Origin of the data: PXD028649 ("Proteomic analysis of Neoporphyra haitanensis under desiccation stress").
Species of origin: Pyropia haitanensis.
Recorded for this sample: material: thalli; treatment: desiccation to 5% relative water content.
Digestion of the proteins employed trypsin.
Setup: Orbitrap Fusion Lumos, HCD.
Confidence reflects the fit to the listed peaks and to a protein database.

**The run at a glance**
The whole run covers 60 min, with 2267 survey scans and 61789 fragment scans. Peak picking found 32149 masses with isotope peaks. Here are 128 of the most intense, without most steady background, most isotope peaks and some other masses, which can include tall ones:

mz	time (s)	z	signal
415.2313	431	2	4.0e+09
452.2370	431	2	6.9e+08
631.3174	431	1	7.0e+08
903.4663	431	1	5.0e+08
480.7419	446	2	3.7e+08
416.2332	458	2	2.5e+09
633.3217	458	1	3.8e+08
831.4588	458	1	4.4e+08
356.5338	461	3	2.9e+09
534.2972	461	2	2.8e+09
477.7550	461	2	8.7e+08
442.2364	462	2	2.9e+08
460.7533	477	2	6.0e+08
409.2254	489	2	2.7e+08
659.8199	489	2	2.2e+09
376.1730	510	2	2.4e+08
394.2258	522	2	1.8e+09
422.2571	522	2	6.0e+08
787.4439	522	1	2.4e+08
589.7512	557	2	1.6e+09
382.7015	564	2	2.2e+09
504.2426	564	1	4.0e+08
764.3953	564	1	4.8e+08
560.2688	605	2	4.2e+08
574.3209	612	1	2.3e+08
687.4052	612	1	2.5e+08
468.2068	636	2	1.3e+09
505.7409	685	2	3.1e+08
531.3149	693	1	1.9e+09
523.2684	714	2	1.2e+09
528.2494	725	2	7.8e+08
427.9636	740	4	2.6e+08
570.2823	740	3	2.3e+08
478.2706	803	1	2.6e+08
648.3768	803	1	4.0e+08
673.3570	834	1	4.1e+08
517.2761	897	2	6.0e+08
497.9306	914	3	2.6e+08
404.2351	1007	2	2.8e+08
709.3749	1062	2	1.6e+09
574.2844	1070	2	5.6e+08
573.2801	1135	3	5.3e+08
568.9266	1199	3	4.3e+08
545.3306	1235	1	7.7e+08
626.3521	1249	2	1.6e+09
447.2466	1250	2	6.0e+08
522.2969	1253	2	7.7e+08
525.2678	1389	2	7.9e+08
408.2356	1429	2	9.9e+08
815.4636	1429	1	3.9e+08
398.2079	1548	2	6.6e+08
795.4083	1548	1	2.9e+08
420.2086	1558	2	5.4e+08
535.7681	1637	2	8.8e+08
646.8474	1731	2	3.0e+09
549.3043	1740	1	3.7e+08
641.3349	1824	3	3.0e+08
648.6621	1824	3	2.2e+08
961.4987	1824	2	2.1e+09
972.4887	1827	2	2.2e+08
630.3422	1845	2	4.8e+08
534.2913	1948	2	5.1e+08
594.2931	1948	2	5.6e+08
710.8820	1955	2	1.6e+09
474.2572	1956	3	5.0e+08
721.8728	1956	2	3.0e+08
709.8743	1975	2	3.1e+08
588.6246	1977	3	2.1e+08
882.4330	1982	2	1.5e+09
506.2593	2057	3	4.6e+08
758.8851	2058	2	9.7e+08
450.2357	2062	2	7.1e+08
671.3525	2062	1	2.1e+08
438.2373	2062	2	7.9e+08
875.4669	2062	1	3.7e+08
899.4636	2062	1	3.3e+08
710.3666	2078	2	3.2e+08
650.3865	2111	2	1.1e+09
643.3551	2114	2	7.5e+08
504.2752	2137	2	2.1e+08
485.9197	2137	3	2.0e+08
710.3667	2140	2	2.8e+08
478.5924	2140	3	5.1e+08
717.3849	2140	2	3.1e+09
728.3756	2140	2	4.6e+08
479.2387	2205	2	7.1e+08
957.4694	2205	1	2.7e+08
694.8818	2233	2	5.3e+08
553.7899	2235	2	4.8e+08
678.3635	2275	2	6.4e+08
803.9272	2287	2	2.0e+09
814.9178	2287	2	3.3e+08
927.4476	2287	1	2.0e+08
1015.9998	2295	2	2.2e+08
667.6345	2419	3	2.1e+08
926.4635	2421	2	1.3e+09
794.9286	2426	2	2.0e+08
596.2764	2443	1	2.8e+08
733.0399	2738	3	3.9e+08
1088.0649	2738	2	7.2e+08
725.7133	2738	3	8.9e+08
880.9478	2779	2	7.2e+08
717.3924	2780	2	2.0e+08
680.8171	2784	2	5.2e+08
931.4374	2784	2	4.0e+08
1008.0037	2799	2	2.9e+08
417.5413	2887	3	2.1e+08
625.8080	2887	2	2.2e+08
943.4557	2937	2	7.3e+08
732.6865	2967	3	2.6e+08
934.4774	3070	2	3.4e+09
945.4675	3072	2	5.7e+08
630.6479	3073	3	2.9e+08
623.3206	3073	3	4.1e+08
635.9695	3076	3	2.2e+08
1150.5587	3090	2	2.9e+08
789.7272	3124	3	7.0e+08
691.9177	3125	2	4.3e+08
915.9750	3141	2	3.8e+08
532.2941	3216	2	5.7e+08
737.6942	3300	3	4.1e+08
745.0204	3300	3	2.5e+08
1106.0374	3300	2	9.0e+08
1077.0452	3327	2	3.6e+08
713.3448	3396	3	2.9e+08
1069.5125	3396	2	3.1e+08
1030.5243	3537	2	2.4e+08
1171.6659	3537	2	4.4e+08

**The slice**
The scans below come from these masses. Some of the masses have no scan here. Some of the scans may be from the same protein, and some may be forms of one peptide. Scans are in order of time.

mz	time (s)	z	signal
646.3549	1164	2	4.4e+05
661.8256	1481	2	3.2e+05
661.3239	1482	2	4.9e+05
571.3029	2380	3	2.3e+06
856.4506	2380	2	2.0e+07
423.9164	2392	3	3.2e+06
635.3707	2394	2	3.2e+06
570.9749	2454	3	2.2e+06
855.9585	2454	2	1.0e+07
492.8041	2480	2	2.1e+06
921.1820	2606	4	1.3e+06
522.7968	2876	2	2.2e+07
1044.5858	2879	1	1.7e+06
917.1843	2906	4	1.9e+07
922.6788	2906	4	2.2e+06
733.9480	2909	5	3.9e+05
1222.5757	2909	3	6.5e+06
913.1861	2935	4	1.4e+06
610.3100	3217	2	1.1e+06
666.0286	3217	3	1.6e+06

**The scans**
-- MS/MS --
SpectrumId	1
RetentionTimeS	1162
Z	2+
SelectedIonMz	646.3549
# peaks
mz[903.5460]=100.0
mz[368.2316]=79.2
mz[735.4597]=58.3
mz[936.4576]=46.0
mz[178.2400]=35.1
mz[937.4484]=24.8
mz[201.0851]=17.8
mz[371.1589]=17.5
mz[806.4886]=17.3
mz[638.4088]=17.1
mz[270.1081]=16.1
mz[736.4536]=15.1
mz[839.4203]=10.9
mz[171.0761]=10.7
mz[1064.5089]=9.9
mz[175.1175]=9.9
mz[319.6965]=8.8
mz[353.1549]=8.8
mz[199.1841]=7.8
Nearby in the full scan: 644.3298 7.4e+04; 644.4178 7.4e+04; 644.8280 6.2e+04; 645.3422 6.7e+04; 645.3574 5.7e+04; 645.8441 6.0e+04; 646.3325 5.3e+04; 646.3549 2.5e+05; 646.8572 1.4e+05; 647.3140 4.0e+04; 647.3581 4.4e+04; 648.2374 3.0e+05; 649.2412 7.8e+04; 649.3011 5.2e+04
Suggested sequence: AESTPAPPVVPAR (99%)
Identified fragments: y1 175.1175, b2 201.0851, b3-H2O 270.1081, y6++ 319.6965, y7++ 368.2316, b4-H2O 371.1589, y6 638.4088, y7 735.4597, y8 806.4886, y9 903.5460

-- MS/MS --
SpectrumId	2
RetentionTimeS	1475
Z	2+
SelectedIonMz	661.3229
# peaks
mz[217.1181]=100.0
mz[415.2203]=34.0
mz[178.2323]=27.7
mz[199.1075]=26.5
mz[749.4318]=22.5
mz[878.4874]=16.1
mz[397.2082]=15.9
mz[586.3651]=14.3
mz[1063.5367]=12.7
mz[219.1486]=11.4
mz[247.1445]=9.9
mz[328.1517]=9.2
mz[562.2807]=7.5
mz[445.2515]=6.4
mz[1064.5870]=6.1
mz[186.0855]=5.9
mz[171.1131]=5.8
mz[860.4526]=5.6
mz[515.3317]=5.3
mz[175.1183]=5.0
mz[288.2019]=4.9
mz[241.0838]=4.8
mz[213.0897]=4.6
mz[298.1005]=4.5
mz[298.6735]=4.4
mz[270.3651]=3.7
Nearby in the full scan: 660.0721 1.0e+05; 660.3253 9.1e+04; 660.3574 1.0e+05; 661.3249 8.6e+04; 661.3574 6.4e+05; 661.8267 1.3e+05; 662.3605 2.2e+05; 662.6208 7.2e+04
Suggested sequence: EEGQEYAQVLR (98%)
Identified fragments: y1 175.1183, b2-H2O 241.0838, y2 288.2019, b3-H2O 298.1005, y4 515.3317, y5 586.3651, y6 749.4318, y7-H2O 860.4526, y7 878.4874, y9 1063.5367

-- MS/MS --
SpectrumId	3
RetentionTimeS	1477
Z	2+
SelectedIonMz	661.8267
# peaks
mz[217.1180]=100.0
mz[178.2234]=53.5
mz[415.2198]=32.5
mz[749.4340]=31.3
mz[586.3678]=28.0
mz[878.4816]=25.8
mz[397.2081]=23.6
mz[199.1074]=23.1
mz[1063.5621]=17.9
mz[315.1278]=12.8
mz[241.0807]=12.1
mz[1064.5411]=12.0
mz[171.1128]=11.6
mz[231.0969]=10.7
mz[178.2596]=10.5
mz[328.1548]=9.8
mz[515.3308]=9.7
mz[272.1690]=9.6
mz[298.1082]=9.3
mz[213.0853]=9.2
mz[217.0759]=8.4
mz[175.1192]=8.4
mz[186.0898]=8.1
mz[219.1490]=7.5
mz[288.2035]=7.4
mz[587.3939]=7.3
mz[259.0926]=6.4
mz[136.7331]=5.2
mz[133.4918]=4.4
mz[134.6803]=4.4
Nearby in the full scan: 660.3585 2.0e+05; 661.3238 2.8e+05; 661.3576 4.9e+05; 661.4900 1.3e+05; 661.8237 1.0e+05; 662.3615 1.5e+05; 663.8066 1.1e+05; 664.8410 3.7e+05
Suggested sequence: EEGQEYAQVLR isolated at M+1 (99%)
Identified fragments: y1 175.1192, a2 231.0969, b2-H2O 241.0807, b2 259.0926, y2 288.2035, int EGQ 315.1278, y4 515.3308, y5 586.3678, y6 749.4340, y7 878.4816, y9 1063.5621

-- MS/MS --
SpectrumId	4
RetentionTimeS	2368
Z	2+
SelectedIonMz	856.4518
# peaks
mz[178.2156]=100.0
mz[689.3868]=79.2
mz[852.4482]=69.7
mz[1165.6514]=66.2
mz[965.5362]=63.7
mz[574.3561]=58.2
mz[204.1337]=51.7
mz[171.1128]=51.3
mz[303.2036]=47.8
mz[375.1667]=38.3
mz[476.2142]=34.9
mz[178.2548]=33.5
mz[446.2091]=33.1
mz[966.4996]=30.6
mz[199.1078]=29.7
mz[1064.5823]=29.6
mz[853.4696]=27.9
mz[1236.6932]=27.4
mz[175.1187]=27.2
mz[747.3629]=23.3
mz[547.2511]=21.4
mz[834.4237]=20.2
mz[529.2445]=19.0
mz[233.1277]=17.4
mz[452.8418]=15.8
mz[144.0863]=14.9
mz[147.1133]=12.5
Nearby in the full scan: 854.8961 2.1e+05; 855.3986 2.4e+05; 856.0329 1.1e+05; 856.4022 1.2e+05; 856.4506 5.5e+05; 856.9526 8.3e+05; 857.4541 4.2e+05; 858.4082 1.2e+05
Suggested sequence: TPYNATVLYN[Deamidated]GTLVGK (99%)
Identified fragments: y1 147.1133, a2 171.1128, b2 199.1078, y2 204.1337, y3 303.2036, int PYN 375.1667, b4 476.2142, b5-H2O 529.2445, b5 547.2511, y6 574.3561, y7 689.3868, b7 747.3629, y8-H2O 834.4237, y8 852.4482, y9 965.5362, y11 1165.6514, y12 1236.6932

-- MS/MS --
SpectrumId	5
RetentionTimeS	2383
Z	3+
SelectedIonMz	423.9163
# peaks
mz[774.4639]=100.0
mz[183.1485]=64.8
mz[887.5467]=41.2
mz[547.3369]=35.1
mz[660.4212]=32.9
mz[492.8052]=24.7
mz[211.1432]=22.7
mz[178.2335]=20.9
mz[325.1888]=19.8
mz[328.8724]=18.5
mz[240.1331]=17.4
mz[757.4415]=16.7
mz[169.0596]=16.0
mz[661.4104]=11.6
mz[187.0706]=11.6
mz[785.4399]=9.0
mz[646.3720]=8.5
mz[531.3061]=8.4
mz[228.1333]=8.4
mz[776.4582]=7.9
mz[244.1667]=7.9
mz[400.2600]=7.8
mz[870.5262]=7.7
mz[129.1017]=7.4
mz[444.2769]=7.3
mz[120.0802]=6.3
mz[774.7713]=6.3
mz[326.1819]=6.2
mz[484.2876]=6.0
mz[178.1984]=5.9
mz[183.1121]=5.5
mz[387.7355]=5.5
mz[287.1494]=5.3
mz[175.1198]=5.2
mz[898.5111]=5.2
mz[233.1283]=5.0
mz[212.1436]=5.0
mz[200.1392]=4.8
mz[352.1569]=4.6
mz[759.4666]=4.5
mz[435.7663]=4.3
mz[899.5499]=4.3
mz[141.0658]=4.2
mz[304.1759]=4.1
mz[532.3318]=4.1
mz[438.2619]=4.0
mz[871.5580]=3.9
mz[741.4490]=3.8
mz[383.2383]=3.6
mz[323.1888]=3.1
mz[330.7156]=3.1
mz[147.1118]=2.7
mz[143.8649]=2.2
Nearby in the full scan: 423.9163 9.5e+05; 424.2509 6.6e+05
Suggested sequence: EGVPLNLFRPK (99%)
Identified fragments: imm(F) 120.0802, y1-H2O 129.1017, y1 147.1118, b2-H2O 169.0596, int PL-CO 183.1485, b2 187.0706, int LN-CO 200.1392, int PL 211.1432, int LN 228.1333, y2 244.1667, int FR 304.1759, int PLN 325.1888, y8+++ 328.8724, y5++ 330.7156, y3-NH3 383.2383, y6++ 387.7355, y7-NH3++ 435.7663, y7++ 444.2769, y8-NH3++ 484.2876, y8++ 492.8052, int NLFR 531.3061, y4 547.3369, y5 660.4212, y6-NH3 757.4415, y6 774.4639, y7-NH3 870.5262, y7 887.5467

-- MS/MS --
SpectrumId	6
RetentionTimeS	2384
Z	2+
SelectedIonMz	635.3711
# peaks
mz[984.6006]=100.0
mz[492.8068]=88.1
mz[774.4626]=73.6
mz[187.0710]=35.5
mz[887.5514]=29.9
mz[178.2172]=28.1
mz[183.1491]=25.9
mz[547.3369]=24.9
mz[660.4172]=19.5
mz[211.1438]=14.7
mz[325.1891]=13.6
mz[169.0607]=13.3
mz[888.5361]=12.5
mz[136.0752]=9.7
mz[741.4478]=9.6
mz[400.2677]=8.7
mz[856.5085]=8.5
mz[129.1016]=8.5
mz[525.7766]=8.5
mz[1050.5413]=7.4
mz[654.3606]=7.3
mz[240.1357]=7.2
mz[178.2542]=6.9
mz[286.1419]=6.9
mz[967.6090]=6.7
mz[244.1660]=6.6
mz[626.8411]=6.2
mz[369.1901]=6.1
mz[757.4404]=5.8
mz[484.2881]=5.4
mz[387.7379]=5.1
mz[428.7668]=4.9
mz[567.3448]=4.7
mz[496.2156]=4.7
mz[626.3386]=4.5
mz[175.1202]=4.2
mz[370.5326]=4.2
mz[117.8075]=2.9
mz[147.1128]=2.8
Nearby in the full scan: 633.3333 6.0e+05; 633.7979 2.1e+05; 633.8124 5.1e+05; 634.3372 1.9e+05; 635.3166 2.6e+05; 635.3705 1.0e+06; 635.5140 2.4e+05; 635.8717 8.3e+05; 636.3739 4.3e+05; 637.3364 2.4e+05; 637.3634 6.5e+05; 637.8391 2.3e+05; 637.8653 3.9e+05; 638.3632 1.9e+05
Same neutral mass as scan 5, in a different charge state and at about the same time. The peaks in common include scan 5's y1, y2, y4, y5, y6, y6++, y7 and y8++.
Suggested sequence: EGVPLNLFRPK (99%)
Identified fragments: y1-H2O 129.1016, y1 147.1128, b2-H2O 169.0607, int PL-CO 183.1491, b2 187.0710, int PL 211.1438, y2 244.1660, b3 286.1419, int PLN 325.1891, y6++ 387.7379, y3 400.2677, y8-NH3++ 484.2881, y8++ 492.8068, y4 547.3369, y5 660.4172, y6-NH3 757.4404, y6 774.4626, y7 887.5514, y8 984.6006

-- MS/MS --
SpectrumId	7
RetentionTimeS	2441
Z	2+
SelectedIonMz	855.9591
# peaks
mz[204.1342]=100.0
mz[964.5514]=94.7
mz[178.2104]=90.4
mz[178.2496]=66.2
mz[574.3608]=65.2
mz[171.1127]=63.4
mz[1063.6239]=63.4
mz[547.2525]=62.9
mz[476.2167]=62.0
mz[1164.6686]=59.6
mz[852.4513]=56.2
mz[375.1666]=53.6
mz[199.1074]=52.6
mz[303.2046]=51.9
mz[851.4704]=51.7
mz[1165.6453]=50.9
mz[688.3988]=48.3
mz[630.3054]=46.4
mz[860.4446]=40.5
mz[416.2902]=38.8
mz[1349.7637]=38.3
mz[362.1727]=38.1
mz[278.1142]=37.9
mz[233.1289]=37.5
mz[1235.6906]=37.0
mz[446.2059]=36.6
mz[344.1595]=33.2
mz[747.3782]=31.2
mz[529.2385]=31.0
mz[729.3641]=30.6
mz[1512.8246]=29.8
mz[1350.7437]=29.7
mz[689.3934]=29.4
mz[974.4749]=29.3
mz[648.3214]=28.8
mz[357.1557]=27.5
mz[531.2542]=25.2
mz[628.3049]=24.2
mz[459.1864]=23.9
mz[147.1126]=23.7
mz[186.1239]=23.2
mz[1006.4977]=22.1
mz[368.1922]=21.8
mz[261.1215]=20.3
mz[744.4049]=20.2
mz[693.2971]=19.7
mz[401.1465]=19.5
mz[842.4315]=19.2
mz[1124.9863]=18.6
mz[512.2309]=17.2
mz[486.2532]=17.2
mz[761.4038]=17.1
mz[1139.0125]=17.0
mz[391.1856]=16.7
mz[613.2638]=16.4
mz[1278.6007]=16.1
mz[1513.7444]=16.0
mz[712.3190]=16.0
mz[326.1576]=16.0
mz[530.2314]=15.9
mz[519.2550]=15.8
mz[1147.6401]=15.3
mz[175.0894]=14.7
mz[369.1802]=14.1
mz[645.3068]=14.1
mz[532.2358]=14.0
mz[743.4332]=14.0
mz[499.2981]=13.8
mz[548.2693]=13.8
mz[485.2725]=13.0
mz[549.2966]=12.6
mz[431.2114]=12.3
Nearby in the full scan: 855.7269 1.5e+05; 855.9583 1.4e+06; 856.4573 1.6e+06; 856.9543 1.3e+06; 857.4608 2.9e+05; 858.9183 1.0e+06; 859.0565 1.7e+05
Relative to scan 4, the neutral mass is about 0.99 Da lighter. Shared peaks include that scan's b2, b4, b5, b7, y1, y2, y3 and y6. Moved by the same mass: that scan's y7 to 688.3988, y8 to 851.4704, y9 to 964.5514, y11 to 1164.6686, y12 to 1235.6906.
Suggested sequence: TPYNATVLYNGTLVGK (99%)
Identified fragments: y1 147.1126, a2 171.1127, y2-H2O 186.1239, b2 199.1074, y2 204.1342, int YN 278.1142, y3 303.2046, b3-H2O 344.1595, b3 362.1727, int PYN 375.1666, y4 416.2902, int PYNA 446.2059, b4-NH3 459.1864, b4 476.2167, a5 519.2550, b5-H2O 529.2385, b5-NH3 530.2314, b5 547.2525, y6 574.3608, y7 688.3988, b7-H2O 729.3641, b7 747.3782, b8-H2O 842.4315, y8 851.4704, b8 860.4446, y9 964.5514, b9-NH3 1006.4977, y10 1063.6239, y11-NH3 1147.6401, y11 1164.6686, y12 1235.6906, b12-NH3 1278.6007, y13 1349.7637, y14 1512.8246

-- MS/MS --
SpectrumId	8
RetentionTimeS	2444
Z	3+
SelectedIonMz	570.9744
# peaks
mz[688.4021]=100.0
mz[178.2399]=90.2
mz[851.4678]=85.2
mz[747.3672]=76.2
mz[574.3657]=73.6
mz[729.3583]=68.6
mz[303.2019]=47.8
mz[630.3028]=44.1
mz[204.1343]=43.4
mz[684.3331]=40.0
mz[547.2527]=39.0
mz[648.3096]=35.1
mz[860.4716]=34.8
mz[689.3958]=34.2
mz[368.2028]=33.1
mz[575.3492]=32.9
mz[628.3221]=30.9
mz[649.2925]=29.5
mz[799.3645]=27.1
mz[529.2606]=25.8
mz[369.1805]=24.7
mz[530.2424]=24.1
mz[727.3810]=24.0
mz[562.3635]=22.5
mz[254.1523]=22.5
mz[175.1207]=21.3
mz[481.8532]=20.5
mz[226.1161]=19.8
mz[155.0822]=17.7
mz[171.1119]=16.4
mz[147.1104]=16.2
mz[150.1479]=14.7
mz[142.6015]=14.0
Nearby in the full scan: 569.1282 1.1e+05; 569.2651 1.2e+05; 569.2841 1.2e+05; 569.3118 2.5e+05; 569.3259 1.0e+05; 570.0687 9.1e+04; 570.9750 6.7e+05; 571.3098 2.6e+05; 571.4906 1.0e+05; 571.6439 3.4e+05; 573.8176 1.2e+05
Same neutral mass as scan 7, in a different charge state and at about the same time. The peaks in common include that scan's b5, b7, y1, y2, y3, y6, y7 and y8.
Suggested sequence: TPYNATVLYNGTLVGK (99%)
Identified fragments: y1 147.1104, a2 171.1119, y2 204.1343, y3 303.2019, b5 547.2527, y6 574.3657, b6 648.3096, y7 688.4021, b7-H2O 729.3583, b7 747.3672, y8 851.4678

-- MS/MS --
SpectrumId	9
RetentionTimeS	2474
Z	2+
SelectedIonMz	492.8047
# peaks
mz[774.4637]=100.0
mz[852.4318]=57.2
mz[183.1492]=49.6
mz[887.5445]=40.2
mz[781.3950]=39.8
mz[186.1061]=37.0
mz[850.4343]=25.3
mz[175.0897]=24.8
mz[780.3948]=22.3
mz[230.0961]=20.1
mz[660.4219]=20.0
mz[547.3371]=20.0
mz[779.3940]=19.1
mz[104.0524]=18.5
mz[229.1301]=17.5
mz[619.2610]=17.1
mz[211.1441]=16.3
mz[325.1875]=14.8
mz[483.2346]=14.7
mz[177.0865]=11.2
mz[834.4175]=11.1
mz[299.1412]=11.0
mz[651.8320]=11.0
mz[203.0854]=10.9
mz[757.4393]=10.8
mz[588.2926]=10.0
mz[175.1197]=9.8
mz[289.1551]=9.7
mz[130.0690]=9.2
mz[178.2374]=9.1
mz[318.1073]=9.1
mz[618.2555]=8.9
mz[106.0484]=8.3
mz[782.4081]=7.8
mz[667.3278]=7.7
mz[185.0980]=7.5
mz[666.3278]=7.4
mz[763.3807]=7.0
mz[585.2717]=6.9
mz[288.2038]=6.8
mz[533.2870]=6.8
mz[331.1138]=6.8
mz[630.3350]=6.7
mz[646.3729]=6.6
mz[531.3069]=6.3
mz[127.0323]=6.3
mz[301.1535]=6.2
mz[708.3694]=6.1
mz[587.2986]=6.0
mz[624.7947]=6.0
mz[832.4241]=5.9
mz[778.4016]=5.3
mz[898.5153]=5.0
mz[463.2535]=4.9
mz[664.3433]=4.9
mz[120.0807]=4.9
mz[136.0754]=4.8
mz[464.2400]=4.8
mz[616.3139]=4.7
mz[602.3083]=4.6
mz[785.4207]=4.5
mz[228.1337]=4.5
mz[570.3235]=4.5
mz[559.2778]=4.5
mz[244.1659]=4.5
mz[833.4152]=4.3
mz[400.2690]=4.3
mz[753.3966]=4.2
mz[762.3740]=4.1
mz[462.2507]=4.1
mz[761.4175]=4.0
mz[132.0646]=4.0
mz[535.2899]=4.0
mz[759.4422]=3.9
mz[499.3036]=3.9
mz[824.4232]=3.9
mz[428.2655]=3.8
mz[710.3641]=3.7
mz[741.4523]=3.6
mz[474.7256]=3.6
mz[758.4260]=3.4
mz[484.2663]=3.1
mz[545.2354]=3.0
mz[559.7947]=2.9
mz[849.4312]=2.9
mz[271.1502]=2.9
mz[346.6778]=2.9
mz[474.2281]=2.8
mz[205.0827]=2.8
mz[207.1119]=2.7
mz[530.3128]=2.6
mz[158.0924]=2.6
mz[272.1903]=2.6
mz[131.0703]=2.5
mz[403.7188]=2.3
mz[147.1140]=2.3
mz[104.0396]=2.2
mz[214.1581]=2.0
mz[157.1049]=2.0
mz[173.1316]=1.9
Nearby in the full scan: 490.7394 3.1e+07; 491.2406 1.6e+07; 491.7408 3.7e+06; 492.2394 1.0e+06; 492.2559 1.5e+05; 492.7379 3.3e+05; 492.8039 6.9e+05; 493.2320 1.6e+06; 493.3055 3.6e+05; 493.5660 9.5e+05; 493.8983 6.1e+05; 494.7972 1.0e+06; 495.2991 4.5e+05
Against scan 5, the neutral mass is about 285.13 Da lighter. The peaks in common include that scan's y1, y2, y4, y5, y6 and y7.
Suggested sequence: PLNLFRPK (99%)
Identified fragments: imm(F) 120.0807, y1 147.1140, a2 183.1492, b2 211.1441, y2 244.1659, b3 325.1875, y3 400.2690, y4-NH3 530.3128, int NLFR 531.3069, y4 547.3371, y5 660.4219, b6 741.4523, y6-NH3 757.4393, y6 774.4637, y7 887.5445

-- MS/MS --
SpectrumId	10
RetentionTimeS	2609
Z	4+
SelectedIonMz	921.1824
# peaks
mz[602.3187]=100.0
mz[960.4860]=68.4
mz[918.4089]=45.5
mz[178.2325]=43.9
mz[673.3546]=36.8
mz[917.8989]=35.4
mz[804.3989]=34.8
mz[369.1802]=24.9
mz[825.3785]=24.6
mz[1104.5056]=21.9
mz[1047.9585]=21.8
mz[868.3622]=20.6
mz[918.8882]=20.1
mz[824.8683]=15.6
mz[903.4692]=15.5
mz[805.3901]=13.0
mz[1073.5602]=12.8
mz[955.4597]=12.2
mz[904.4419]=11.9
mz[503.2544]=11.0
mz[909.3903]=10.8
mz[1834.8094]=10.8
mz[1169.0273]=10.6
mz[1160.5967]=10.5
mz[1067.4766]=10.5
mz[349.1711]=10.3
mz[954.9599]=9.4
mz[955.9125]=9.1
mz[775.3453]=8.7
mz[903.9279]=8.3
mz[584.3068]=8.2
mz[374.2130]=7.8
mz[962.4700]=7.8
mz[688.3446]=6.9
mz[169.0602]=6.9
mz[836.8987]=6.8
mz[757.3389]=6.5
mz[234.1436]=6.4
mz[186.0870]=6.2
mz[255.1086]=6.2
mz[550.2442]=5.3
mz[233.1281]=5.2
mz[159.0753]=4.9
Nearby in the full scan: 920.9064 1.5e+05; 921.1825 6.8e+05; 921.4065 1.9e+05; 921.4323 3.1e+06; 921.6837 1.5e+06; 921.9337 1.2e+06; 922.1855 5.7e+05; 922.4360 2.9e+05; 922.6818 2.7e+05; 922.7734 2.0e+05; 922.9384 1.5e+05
Suggested sequence: DAPGETM[Oxidation]HIVMNHDGNVPYLEGQSIGVMAP[Oxidation]GVDAK (70%) / DAPGETMHIVM[Oxidation]NHDGNVPYLEGQSIGVMAP[Oxidation]GVDAK (15%)
Localization is not certain.
Identified fragments for the leading candidate: a2 159.0753, b2-H2O 169.0602, int GQ 186.0870, int PYLE 503.2544, y6-H2O 584.3068, y6 602.3187, y7 673.3546, y8 804.3989, b16++ 868.3622, y9 903.4692, b17-NH3++ 909.3903, b17++ 917.8989, y10 960.4860, b19++ 1047.9585, b10 1067.4766, y11 1073.5602, b20++ 1104.5056, y12 1160.5967, b21++ 1169.0273, b17 1834.8094

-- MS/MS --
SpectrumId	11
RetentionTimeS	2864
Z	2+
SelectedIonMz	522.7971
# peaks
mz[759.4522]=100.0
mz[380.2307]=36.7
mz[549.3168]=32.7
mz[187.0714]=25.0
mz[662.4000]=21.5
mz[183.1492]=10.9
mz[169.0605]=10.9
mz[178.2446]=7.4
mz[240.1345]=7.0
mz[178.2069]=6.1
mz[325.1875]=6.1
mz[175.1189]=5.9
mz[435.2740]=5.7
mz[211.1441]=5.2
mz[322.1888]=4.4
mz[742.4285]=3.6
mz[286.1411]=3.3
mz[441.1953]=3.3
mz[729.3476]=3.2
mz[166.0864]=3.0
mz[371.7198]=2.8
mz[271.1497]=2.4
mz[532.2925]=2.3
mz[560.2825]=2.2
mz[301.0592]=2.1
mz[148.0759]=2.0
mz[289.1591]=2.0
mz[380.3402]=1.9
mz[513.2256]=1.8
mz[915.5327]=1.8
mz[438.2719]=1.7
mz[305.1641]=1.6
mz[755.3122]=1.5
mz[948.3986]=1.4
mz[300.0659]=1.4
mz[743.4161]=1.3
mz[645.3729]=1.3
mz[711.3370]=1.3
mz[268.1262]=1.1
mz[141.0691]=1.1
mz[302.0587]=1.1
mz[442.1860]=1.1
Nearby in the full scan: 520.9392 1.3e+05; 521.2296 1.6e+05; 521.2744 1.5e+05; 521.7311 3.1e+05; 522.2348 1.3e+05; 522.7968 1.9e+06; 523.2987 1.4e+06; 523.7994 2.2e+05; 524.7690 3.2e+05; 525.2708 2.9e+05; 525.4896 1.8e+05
Compared with scan 5, this peptide measures about 225.15 Da lighter. Shared peaks include that scan's b2. Moved by the same mass, divided by the ion's charge: that scan's y4 to 322.1888 (y2 here), y5 to 435.2740 (y3 here), y6 to 549.3168 (y4 here), y7 to 662.4000 (y5 here), y8++ to 380.2307 (y6++ here).
Suggested sequence: EGVPLNLFR (99%)
Identified fragments: b2-H2O 169.0605, y1 175.1189, int PL-CO 183.1492, b2 187.0714, int PL 211.1441, b3-H2O 268.1262, b3 286.1411, y2-NH3 305.1641, y2 322.1888, int PLN 325.1875, y6-NH3++ 371.7198, y6++ 380.2307, y3 435.2740, int PLNL 438.2719, y4-NH3 532.2925, y4 549.3168, y5-NH3 645.3729, y5 662.4000, y6-NH3 742.4285, y6 759.4522

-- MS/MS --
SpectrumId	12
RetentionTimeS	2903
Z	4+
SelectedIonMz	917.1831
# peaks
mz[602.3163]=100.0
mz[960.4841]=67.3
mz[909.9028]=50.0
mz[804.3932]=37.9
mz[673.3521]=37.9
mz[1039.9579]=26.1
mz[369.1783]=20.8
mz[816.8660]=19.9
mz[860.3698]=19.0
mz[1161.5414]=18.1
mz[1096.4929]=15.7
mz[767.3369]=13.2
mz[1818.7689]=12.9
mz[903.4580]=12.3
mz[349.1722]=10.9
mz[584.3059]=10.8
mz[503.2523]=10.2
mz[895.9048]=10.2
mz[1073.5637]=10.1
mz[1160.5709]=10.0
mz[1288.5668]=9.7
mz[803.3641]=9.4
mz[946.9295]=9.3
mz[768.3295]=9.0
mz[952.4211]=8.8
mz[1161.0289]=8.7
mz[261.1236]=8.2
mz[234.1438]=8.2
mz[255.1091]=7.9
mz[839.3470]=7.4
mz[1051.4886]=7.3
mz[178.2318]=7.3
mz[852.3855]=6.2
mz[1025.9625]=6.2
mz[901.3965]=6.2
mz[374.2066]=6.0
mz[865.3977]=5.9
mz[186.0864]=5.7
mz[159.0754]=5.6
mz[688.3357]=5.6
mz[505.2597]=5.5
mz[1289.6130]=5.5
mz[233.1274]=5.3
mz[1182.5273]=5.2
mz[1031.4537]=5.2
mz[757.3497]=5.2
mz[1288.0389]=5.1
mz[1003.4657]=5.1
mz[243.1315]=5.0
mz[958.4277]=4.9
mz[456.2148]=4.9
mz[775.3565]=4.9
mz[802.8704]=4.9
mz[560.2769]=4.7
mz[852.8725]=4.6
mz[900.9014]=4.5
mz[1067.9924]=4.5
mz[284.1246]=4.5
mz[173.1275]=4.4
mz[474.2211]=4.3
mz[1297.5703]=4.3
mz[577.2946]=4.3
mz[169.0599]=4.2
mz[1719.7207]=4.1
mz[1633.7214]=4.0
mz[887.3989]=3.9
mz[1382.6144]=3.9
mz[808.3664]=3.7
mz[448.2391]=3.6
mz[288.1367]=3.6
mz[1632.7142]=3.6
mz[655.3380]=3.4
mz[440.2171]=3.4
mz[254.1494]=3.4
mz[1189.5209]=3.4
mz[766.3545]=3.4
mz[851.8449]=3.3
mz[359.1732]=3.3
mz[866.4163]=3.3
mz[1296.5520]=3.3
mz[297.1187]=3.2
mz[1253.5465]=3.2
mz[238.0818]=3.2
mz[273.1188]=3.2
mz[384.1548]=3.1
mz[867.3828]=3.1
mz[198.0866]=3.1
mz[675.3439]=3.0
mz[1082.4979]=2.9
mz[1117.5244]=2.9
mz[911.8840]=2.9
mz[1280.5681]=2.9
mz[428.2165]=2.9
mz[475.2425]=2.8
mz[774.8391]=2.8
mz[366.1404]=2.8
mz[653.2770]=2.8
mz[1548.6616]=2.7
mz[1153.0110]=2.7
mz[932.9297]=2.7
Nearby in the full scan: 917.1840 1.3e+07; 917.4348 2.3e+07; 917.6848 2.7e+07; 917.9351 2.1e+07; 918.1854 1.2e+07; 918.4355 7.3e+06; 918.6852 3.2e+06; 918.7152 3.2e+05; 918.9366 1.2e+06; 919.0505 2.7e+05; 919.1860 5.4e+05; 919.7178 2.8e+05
Suggested sequence: DAPGETMHIVMNHDGNVPYLEGQSIGVMAP[Oxidation]GVDAK (99%)
Identified fragments: a2 159.0754, b2-H2O 169.0599, int GQ 186.0864, int PY-CO 233.1274, int GQS-H2O 255.1091, int PY 261.1236, int GQS 273.1188, b3 284.1246, int GVM 288.1367, int GVMA 359.1732, int PYL 374.2066, int LEGQ 428.2165, int PYLE 503.2523, y6-H2O 584.3059, y6 602.3163, int PGETMH 653.2770, y7-H2O 655.3380, y7 673.3521, int PYLEGQ 688.3357, b14++ 774.8391, y8 804.3932, b8 839.3470, b16-NH3++ 851.8449, b16++ 860.3698, b17-H2O++ 900.9014, b17-NH3++ 901.3965, y9 903.4580, b17++ 909.9028, b9 952.4211, b18++ 958.4277, y10 960.4841, b19-NH3++ 1031.4537, b19++ 1039.9579, b10 1051.4886, y11 1073.5637, b20++ 1096.4929, y33+++ 1160.5709, b21++ 1161.0289, b11 1182.5273, b22++ 1189.5209, b23++ 1253.5465, b24-NH3++ 1288.5668, b12 1296.5520, b14 1548.6616, b16 1719.7207, b17 1818.7689

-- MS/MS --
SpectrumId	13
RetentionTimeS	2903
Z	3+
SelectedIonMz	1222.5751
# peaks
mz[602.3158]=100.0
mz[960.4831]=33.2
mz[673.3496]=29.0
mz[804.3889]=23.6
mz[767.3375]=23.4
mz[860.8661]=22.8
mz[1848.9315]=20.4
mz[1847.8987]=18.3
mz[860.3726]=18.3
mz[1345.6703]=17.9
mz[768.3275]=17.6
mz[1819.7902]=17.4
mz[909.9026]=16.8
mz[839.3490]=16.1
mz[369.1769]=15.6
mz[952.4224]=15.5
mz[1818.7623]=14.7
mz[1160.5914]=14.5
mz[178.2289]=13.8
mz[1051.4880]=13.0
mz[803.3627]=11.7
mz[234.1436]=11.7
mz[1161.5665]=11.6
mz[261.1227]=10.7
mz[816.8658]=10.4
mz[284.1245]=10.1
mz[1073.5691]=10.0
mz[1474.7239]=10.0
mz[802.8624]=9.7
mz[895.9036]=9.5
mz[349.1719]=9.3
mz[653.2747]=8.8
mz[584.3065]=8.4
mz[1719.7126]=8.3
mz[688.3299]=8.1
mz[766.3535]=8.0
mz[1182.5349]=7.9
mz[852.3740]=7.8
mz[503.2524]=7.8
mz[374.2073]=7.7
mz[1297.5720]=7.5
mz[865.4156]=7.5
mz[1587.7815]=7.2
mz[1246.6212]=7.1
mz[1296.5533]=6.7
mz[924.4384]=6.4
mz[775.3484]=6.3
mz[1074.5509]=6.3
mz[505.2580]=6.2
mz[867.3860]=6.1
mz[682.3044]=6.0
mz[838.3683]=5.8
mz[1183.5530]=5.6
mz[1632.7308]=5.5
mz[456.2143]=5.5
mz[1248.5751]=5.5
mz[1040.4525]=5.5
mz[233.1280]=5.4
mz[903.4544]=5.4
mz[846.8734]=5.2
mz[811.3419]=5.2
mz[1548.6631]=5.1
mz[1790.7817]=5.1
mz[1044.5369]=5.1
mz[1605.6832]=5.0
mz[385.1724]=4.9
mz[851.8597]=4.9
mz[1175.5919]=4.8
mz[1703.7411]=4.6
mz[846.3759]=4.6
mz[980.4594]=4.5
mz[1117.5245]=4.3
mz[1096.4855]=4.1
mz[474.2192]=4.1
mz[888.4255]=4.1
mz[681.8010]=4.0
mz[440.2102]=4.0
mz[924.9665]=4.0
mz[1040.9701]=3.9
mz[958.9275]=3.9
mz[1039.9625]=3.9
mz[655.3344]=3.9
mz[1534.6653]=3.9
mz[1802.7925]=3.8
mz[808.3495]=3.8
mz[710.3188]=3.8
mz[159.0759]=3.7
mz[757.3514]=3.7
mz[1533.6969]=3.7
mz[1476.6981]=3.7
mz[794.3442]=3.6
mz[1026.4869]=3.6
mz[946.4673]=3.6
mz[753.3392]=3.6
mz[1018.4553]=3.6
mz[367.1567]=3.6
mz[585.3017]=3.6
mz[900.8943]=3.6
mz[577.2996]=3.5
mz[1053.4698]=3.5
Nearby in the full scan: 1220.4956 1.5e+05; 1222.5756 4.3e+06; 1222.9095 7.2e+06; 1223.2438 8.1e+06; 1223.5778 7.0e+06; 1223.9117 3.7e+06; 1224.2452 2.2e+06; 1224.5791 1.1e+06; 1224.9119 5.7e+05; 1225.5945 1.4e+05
Same neutral mass as scan 12, in a different charge state and at about the same time. Shared peaks include that scan's b19++, b20++, y6, y7, y8, y9, y10 and y11.
Suggested sequence: DAPGETMHIVMNHDGNVPYLEGQSIGVMAP[Oxidation]GVDAK (99%)
Identified fragments: a2 159.0759, int PY-CO 233.1280, int PY 261.1227, b3 284.1245, int PYL 374.2073, int PGET 385.1724, int PYLE 503.2524, y6-H2O 584.3065, y6 602.3158, int PGETMH 653.2747, y7-H2O 655.3344, y7 673.3496, int PYLEGQ 688.3299, b15-H2O++ 794.3442, y8 804.3889, a8 811.3419, b8 839.3490, b16-NH3++ 851.8597, b16++ 860.3726, b17-H2O++ 900.8943, y9 903.4544, b17++ 909.9026, b9 952.4224, y10 960.4831, b19++ 1039.9625, b10 1051.4880, y11 1073.5691, b20++ 1096.4855, y12 1160.5914, b11 1182.5349, b12 1296.5533, y14 1345.6703, y15 1474.7239, b14 1548.6631, y16 1587.7815, b15 1605.6832, b16 1719.7126, b17 1818.7623, y18 1847.8987

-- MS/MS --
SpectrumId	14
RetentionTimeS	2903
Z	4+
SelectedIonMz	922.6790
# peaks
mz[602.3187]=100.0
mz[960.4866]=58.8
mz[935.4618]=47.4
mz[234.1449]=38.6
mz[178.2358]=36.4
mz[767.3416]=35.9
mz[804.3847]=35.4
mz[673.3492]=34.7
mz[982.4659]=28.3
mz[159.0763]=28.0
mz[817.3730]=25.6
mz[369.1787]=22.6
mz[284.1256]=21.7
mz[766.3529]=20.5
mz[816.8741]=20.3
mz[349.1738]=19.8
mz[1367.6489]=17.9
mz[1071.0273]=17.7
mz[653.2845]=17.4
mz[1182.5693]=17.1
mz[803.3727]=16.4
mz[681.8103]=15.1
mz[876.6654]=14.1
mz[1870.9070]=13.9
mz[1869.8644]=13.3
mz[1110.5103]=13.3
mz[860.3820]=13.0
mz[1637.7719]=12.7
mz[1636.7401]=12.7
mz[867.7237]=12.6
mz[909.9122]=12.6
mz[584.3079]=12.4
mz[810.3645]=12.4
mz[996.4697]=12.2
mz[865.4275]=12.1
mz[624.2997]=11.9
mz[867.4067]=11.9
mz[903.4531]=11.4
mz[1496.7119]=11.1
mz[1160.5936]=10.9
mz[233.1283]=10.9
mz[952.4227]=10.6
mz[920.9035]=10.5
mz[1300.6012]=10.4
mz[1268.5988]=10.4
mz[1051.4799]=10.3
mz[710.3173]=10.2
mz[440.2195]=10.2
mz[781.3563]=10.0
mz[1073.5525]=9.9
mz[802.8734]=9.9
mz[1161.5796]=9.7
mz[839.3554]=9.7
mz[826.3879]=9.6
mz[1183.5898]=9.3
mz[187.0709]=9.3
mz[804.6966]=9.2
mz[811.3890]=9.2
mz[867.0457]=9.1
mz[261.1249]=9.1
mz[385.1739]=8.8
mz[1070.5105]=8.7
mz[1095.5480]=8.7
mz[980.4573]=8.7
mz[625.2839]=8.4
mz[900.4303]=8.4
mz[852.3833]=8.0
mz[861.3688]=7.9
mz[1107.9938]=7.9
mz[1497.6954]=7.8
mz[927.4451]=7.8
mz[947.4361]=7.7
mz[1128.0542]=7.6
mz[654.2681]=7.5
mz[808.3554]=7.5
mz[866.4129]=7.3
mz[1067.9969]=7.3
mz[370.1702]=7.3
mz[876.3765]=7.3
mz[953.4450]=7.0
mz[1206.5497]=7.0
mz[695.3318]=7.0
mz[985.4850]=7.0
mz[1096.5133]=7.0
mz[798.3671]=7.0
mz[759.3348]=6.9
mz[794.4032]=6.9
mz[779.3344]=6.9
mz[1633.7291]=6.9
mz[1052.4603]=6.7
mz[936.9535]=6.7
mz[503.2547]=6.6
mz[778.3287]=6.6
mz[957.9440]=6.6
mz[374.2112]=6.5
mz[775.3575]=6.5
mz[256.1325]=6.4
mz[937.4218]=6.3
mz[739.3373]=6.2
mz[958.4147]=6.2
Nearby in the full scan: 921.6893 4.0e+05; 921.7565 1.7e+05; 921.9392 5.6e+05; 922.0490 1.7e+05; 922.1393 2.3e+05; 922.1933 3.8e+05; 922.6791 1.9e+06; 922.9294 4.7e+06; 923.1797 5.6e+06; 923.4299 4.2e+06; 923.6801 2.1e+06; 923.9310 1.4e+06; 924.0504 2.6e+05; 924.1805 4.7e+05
Suggested sequence: DAPGETMHIVMNHDGNVPYLEGQSIGVMAP[Oxidation]GVDAK and a sodium ion in place of a proton (+21.982 Da), position not fixed by the fragments (20%) / DAPGETMHIVMNHDGNVPYLEGQSIGVM[Oxidation]APGVDAK with a sodium ion in place of a proton (+21.982 Da); the site is not settled (15%)
Localization is not certain.
Identified fragments for the leading candidate: a2 159.0763, b2 187.0709, y5++ 256.1325, b3 284.1256, int PYL 374.2112, int PGET 385.1739, int PYLE 503.2547, y6 624.2997, y7 695.3318, y8-H2O 808.3554, y8 826.3879, b17++ 909.9122, y18++ 935.4618, b9 952.4227, b18++ 958.4147, y10 982.4659, b10 1051.4799, y21++ 1070.5105, y11 1095.5480, b20++ 1096.5133, y22++ 1128.0542, y12 1182.5693, y14 1367.6489, y15 1496.7119

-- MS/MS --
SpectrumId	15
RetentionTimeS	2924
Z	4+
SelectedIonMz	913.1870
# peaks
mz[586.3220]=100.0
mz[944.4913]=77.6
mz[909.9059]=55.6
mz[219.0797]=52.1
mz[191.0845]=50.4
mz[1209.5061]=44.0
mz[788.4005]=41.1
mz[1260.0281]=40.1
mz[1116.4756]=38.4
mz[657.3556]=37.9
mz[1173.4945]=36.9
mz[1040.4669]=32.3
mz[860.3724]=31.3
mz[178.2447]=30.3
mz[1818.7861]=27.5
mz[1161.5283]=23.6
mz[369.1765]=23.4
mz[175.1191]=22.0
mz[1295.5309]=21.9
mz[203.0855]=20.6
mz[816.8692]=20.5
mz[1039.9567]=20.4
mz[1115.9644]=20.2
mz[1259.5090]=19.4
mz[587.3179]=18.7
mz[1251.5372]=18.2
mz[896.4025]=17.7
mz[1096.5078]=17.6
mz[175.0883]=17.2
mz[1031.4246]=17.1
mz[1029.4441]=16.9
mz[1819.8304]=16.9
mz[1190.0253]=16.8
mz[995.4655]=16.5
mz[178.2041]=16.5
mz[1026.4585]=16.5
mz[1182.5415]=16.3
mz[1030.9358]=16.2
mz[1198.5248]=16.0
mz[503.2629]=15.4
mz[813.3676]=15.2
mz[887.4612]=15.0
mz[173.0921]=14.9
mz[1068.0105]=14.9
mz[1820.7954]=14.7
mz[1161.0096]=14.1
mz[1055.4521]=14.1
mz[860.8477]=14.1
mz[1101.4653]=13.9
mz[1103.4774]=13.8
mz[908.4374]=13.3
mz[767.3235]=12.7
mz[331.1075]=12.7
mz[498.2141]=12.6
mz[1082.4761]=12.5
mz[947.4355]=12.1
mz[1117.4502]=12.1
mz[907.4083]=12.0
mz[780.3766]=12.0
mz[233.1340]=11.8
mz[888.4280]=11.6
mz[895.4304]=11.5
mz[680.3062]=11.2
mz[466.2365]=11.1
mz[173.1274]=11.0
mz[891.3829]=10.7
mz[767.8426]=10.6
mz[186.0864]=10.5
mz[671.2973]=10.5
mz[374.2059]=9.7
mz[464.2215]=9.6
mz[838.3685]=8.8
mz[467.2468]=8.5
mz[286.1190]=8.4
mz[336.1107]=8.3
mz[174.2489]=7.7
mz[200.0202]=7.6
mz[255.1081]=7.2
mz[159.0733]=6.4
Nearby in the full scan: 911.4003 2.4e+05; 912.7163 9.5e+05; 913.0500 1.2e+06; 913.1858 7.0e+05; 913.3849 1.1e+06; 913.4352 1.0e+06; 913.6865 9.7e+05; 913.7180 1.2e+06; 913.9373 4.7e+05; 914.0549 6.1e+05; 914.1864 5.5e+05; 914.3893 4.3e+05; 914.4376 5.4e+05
Relative to scan 12, this peptide measures about 15.98 Da lighter. Shared peaks include that scan's b11, b16++, b17, b17++, b19++, b20++ and b21++. Shifted by that mass: that scan's y6 to 586.3220, y7 to 657.3556, y8 to 788.4005, y9 to 887.4612, y10 to 944.4913.
Suggested sequence: DAPGETMHIVMNHDGNVPYLEGQSIGVMAPGVDAK (90%)
Identified fragments: a2 159.0733, int PGVD 369.1765, int PYL 374.2059, y6 586.3220, y7 657.3556, y8 788.4005, b16++ 860.3724, y9 887.4612, b17++ 909.9059, y10 944.4913, b19-H2O++ 1030.9358, b19-NH3++ 1031.4246, b19++ 1039.9567, b19++ 13C 1040.4669, b20++ 1096.5078, b21++ 1161.0096, b11 1182.5415, b17 1818.7861

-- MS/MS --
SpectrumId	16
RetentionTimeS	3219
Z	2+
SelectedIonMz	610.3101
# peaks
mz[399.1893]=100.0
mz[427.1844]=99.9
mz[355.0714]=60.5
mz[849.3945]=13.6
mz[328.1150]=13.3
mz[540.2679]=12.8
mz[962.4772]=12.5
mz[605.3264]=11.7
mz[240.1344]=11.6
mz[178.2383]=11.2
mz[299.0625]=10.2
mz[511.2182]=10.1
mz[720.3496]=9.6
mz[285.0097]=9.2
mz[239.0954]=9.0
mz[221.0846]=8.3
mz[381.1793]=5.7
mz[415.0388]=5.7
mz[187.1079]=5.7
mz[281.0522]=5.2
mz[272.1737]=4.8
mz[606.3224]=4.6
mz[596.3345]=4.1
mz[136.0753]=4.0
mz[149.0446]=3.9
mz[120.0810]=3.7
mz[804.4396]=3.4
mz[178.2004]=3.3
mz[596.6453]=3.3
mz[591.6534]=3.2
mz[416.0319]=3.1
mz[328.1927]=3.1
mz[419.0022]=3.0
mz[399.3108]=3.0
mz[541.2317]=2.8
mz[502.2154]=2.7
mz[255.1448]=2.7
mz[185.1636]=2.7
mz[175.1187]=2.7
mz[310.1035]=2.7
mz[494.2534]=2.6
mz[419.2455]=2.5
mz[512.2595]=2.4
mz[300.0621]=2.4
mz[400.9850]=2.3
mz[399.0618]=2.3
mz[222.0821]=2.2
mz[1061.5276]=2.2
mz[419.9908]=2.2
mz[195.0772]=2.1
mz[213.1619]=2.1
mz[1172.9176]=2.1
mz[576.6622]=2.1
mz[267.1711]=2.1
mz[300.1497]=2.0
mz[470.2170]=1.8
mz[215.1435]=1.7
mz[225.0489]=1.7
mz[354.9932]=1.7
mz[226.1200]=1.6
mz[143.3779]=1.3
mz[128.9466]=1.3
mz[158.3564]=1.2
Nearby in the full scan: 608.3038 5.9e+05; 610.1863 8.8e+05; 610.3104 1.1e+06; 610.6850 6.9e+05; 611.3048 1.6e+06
Suggested sequence: GTVLEDWFPR (90%)
Identified fragments: imm(F) 120.0810, y1 175.1187, b3-H2O 240.1344, y2-NH3 255.1448, y2 272.1737, y3 419.2455, y4 605.3264, y5 720.3496, y6 849.3945, y7 962.4772, y8 1061.5276

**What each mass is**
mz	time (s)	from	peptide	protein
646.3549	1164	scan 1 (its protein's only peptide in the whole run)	AESTPAPPVVPAR	Uncharacterized protein (A0ACC3CJI2) (rests on one peptide)
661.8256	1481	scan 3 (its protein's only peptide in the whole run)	EEGQEYAQVLR isolated at M+1	Uncharacterized protein (A0ACC3BIN6) (rests on one peptide)
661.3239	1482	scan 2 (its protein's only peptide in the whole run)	EEGQEYAQVLR	Uncharacterized protein (A0ACC3BIN6) (rests on one peptide)
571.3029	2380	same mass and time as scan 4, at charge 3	TPYNATVLYN[Deamidated]GTLVGK	Uncharacterized protein (A0ACC3CD10)
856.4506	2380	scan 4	TPYNATVLYN[Deamidated]GTLVGK	Uncharacterized protein (A0ACC3CD10)
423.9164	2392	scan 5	EGVPLNLFRPK	Uncharacterized protein (A0ACC3CD10)
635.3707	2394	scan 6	EGVPLNLFRPK	Uncharacterized protein (A0ACC3CD10)
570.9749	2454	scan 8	TPYNATVLYNGTLVGK	Uncharacterized protein (A0ACC3CD10)
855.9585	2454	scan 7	TPYNATVLYNGTLVGK	Uncharacterized protein (A0ACC3CD10)
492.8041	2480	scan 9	PLNLFRPK	Uncharacterized protein (A0ACC3CD10)
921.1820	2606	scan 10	DAPGETM[Oxidation]HIVMNHDGNVPYLEGQSIGVMAP[Oxidation]GVDAK (site uncertain)	Uncharacterized protein (A0ACC3CD10)
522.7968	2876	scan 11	EGVPLNLFR	Uncharacterized protein (A0ACC3CD10)
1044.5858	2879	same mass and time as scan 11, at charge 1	EGVPLNLFR	Uncharacterized protein (A0ACC3CD10)
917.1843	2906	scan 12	DAPGETMHIVMNHDGNVPYLEGQSIGVMAP[Oxidation]GVDAK	Uncharacterized protein (A0ACC3CD10)
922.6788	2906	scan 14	DAPGETMHIVMNHDGNVPYLEGQSIGVMAP[Oxidation]GVDAK + a sodium ion in place of a proton (+21.982 Da) (site open) (only a guess)	Uncharacterized protein (A0ACC3CD10), if the peptide is right
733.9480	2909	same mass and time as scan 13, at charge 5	DAPGETMHIVMNHDGNVPYLEGQSIGVMAP[Oxidation]GVDAK	Uncharacterized protein (A0ACC3CD10)
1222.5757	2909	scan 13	DAPGETMHIVMNHDGNVPYLEGQSIGVMAP[Oxidation]GVDAK	Uncharacterized protein (A0ACC3CD10)
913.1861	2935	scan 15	DAPGETMHIVMNHDGNVPYLEGQSIGVMAPGVDAK	Uncharacterized protein (A0ACC3CD10)
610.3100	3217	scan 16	GTVLEDWFPR	Uncharacterized protein (A0ACC3BQQ7)
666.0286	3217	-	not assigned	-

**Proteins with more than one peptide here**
- Scans 4, 5, 6, 7, 8, 9, 10, 11, 12, 13 and 15: 5 peptides of Uncharacterized protein (I4F81_010213, A0ACC3CD10, Pyropia yezoensis). These scans cover residues 62-123 of its 352 residues. Scan 14 may belong here too.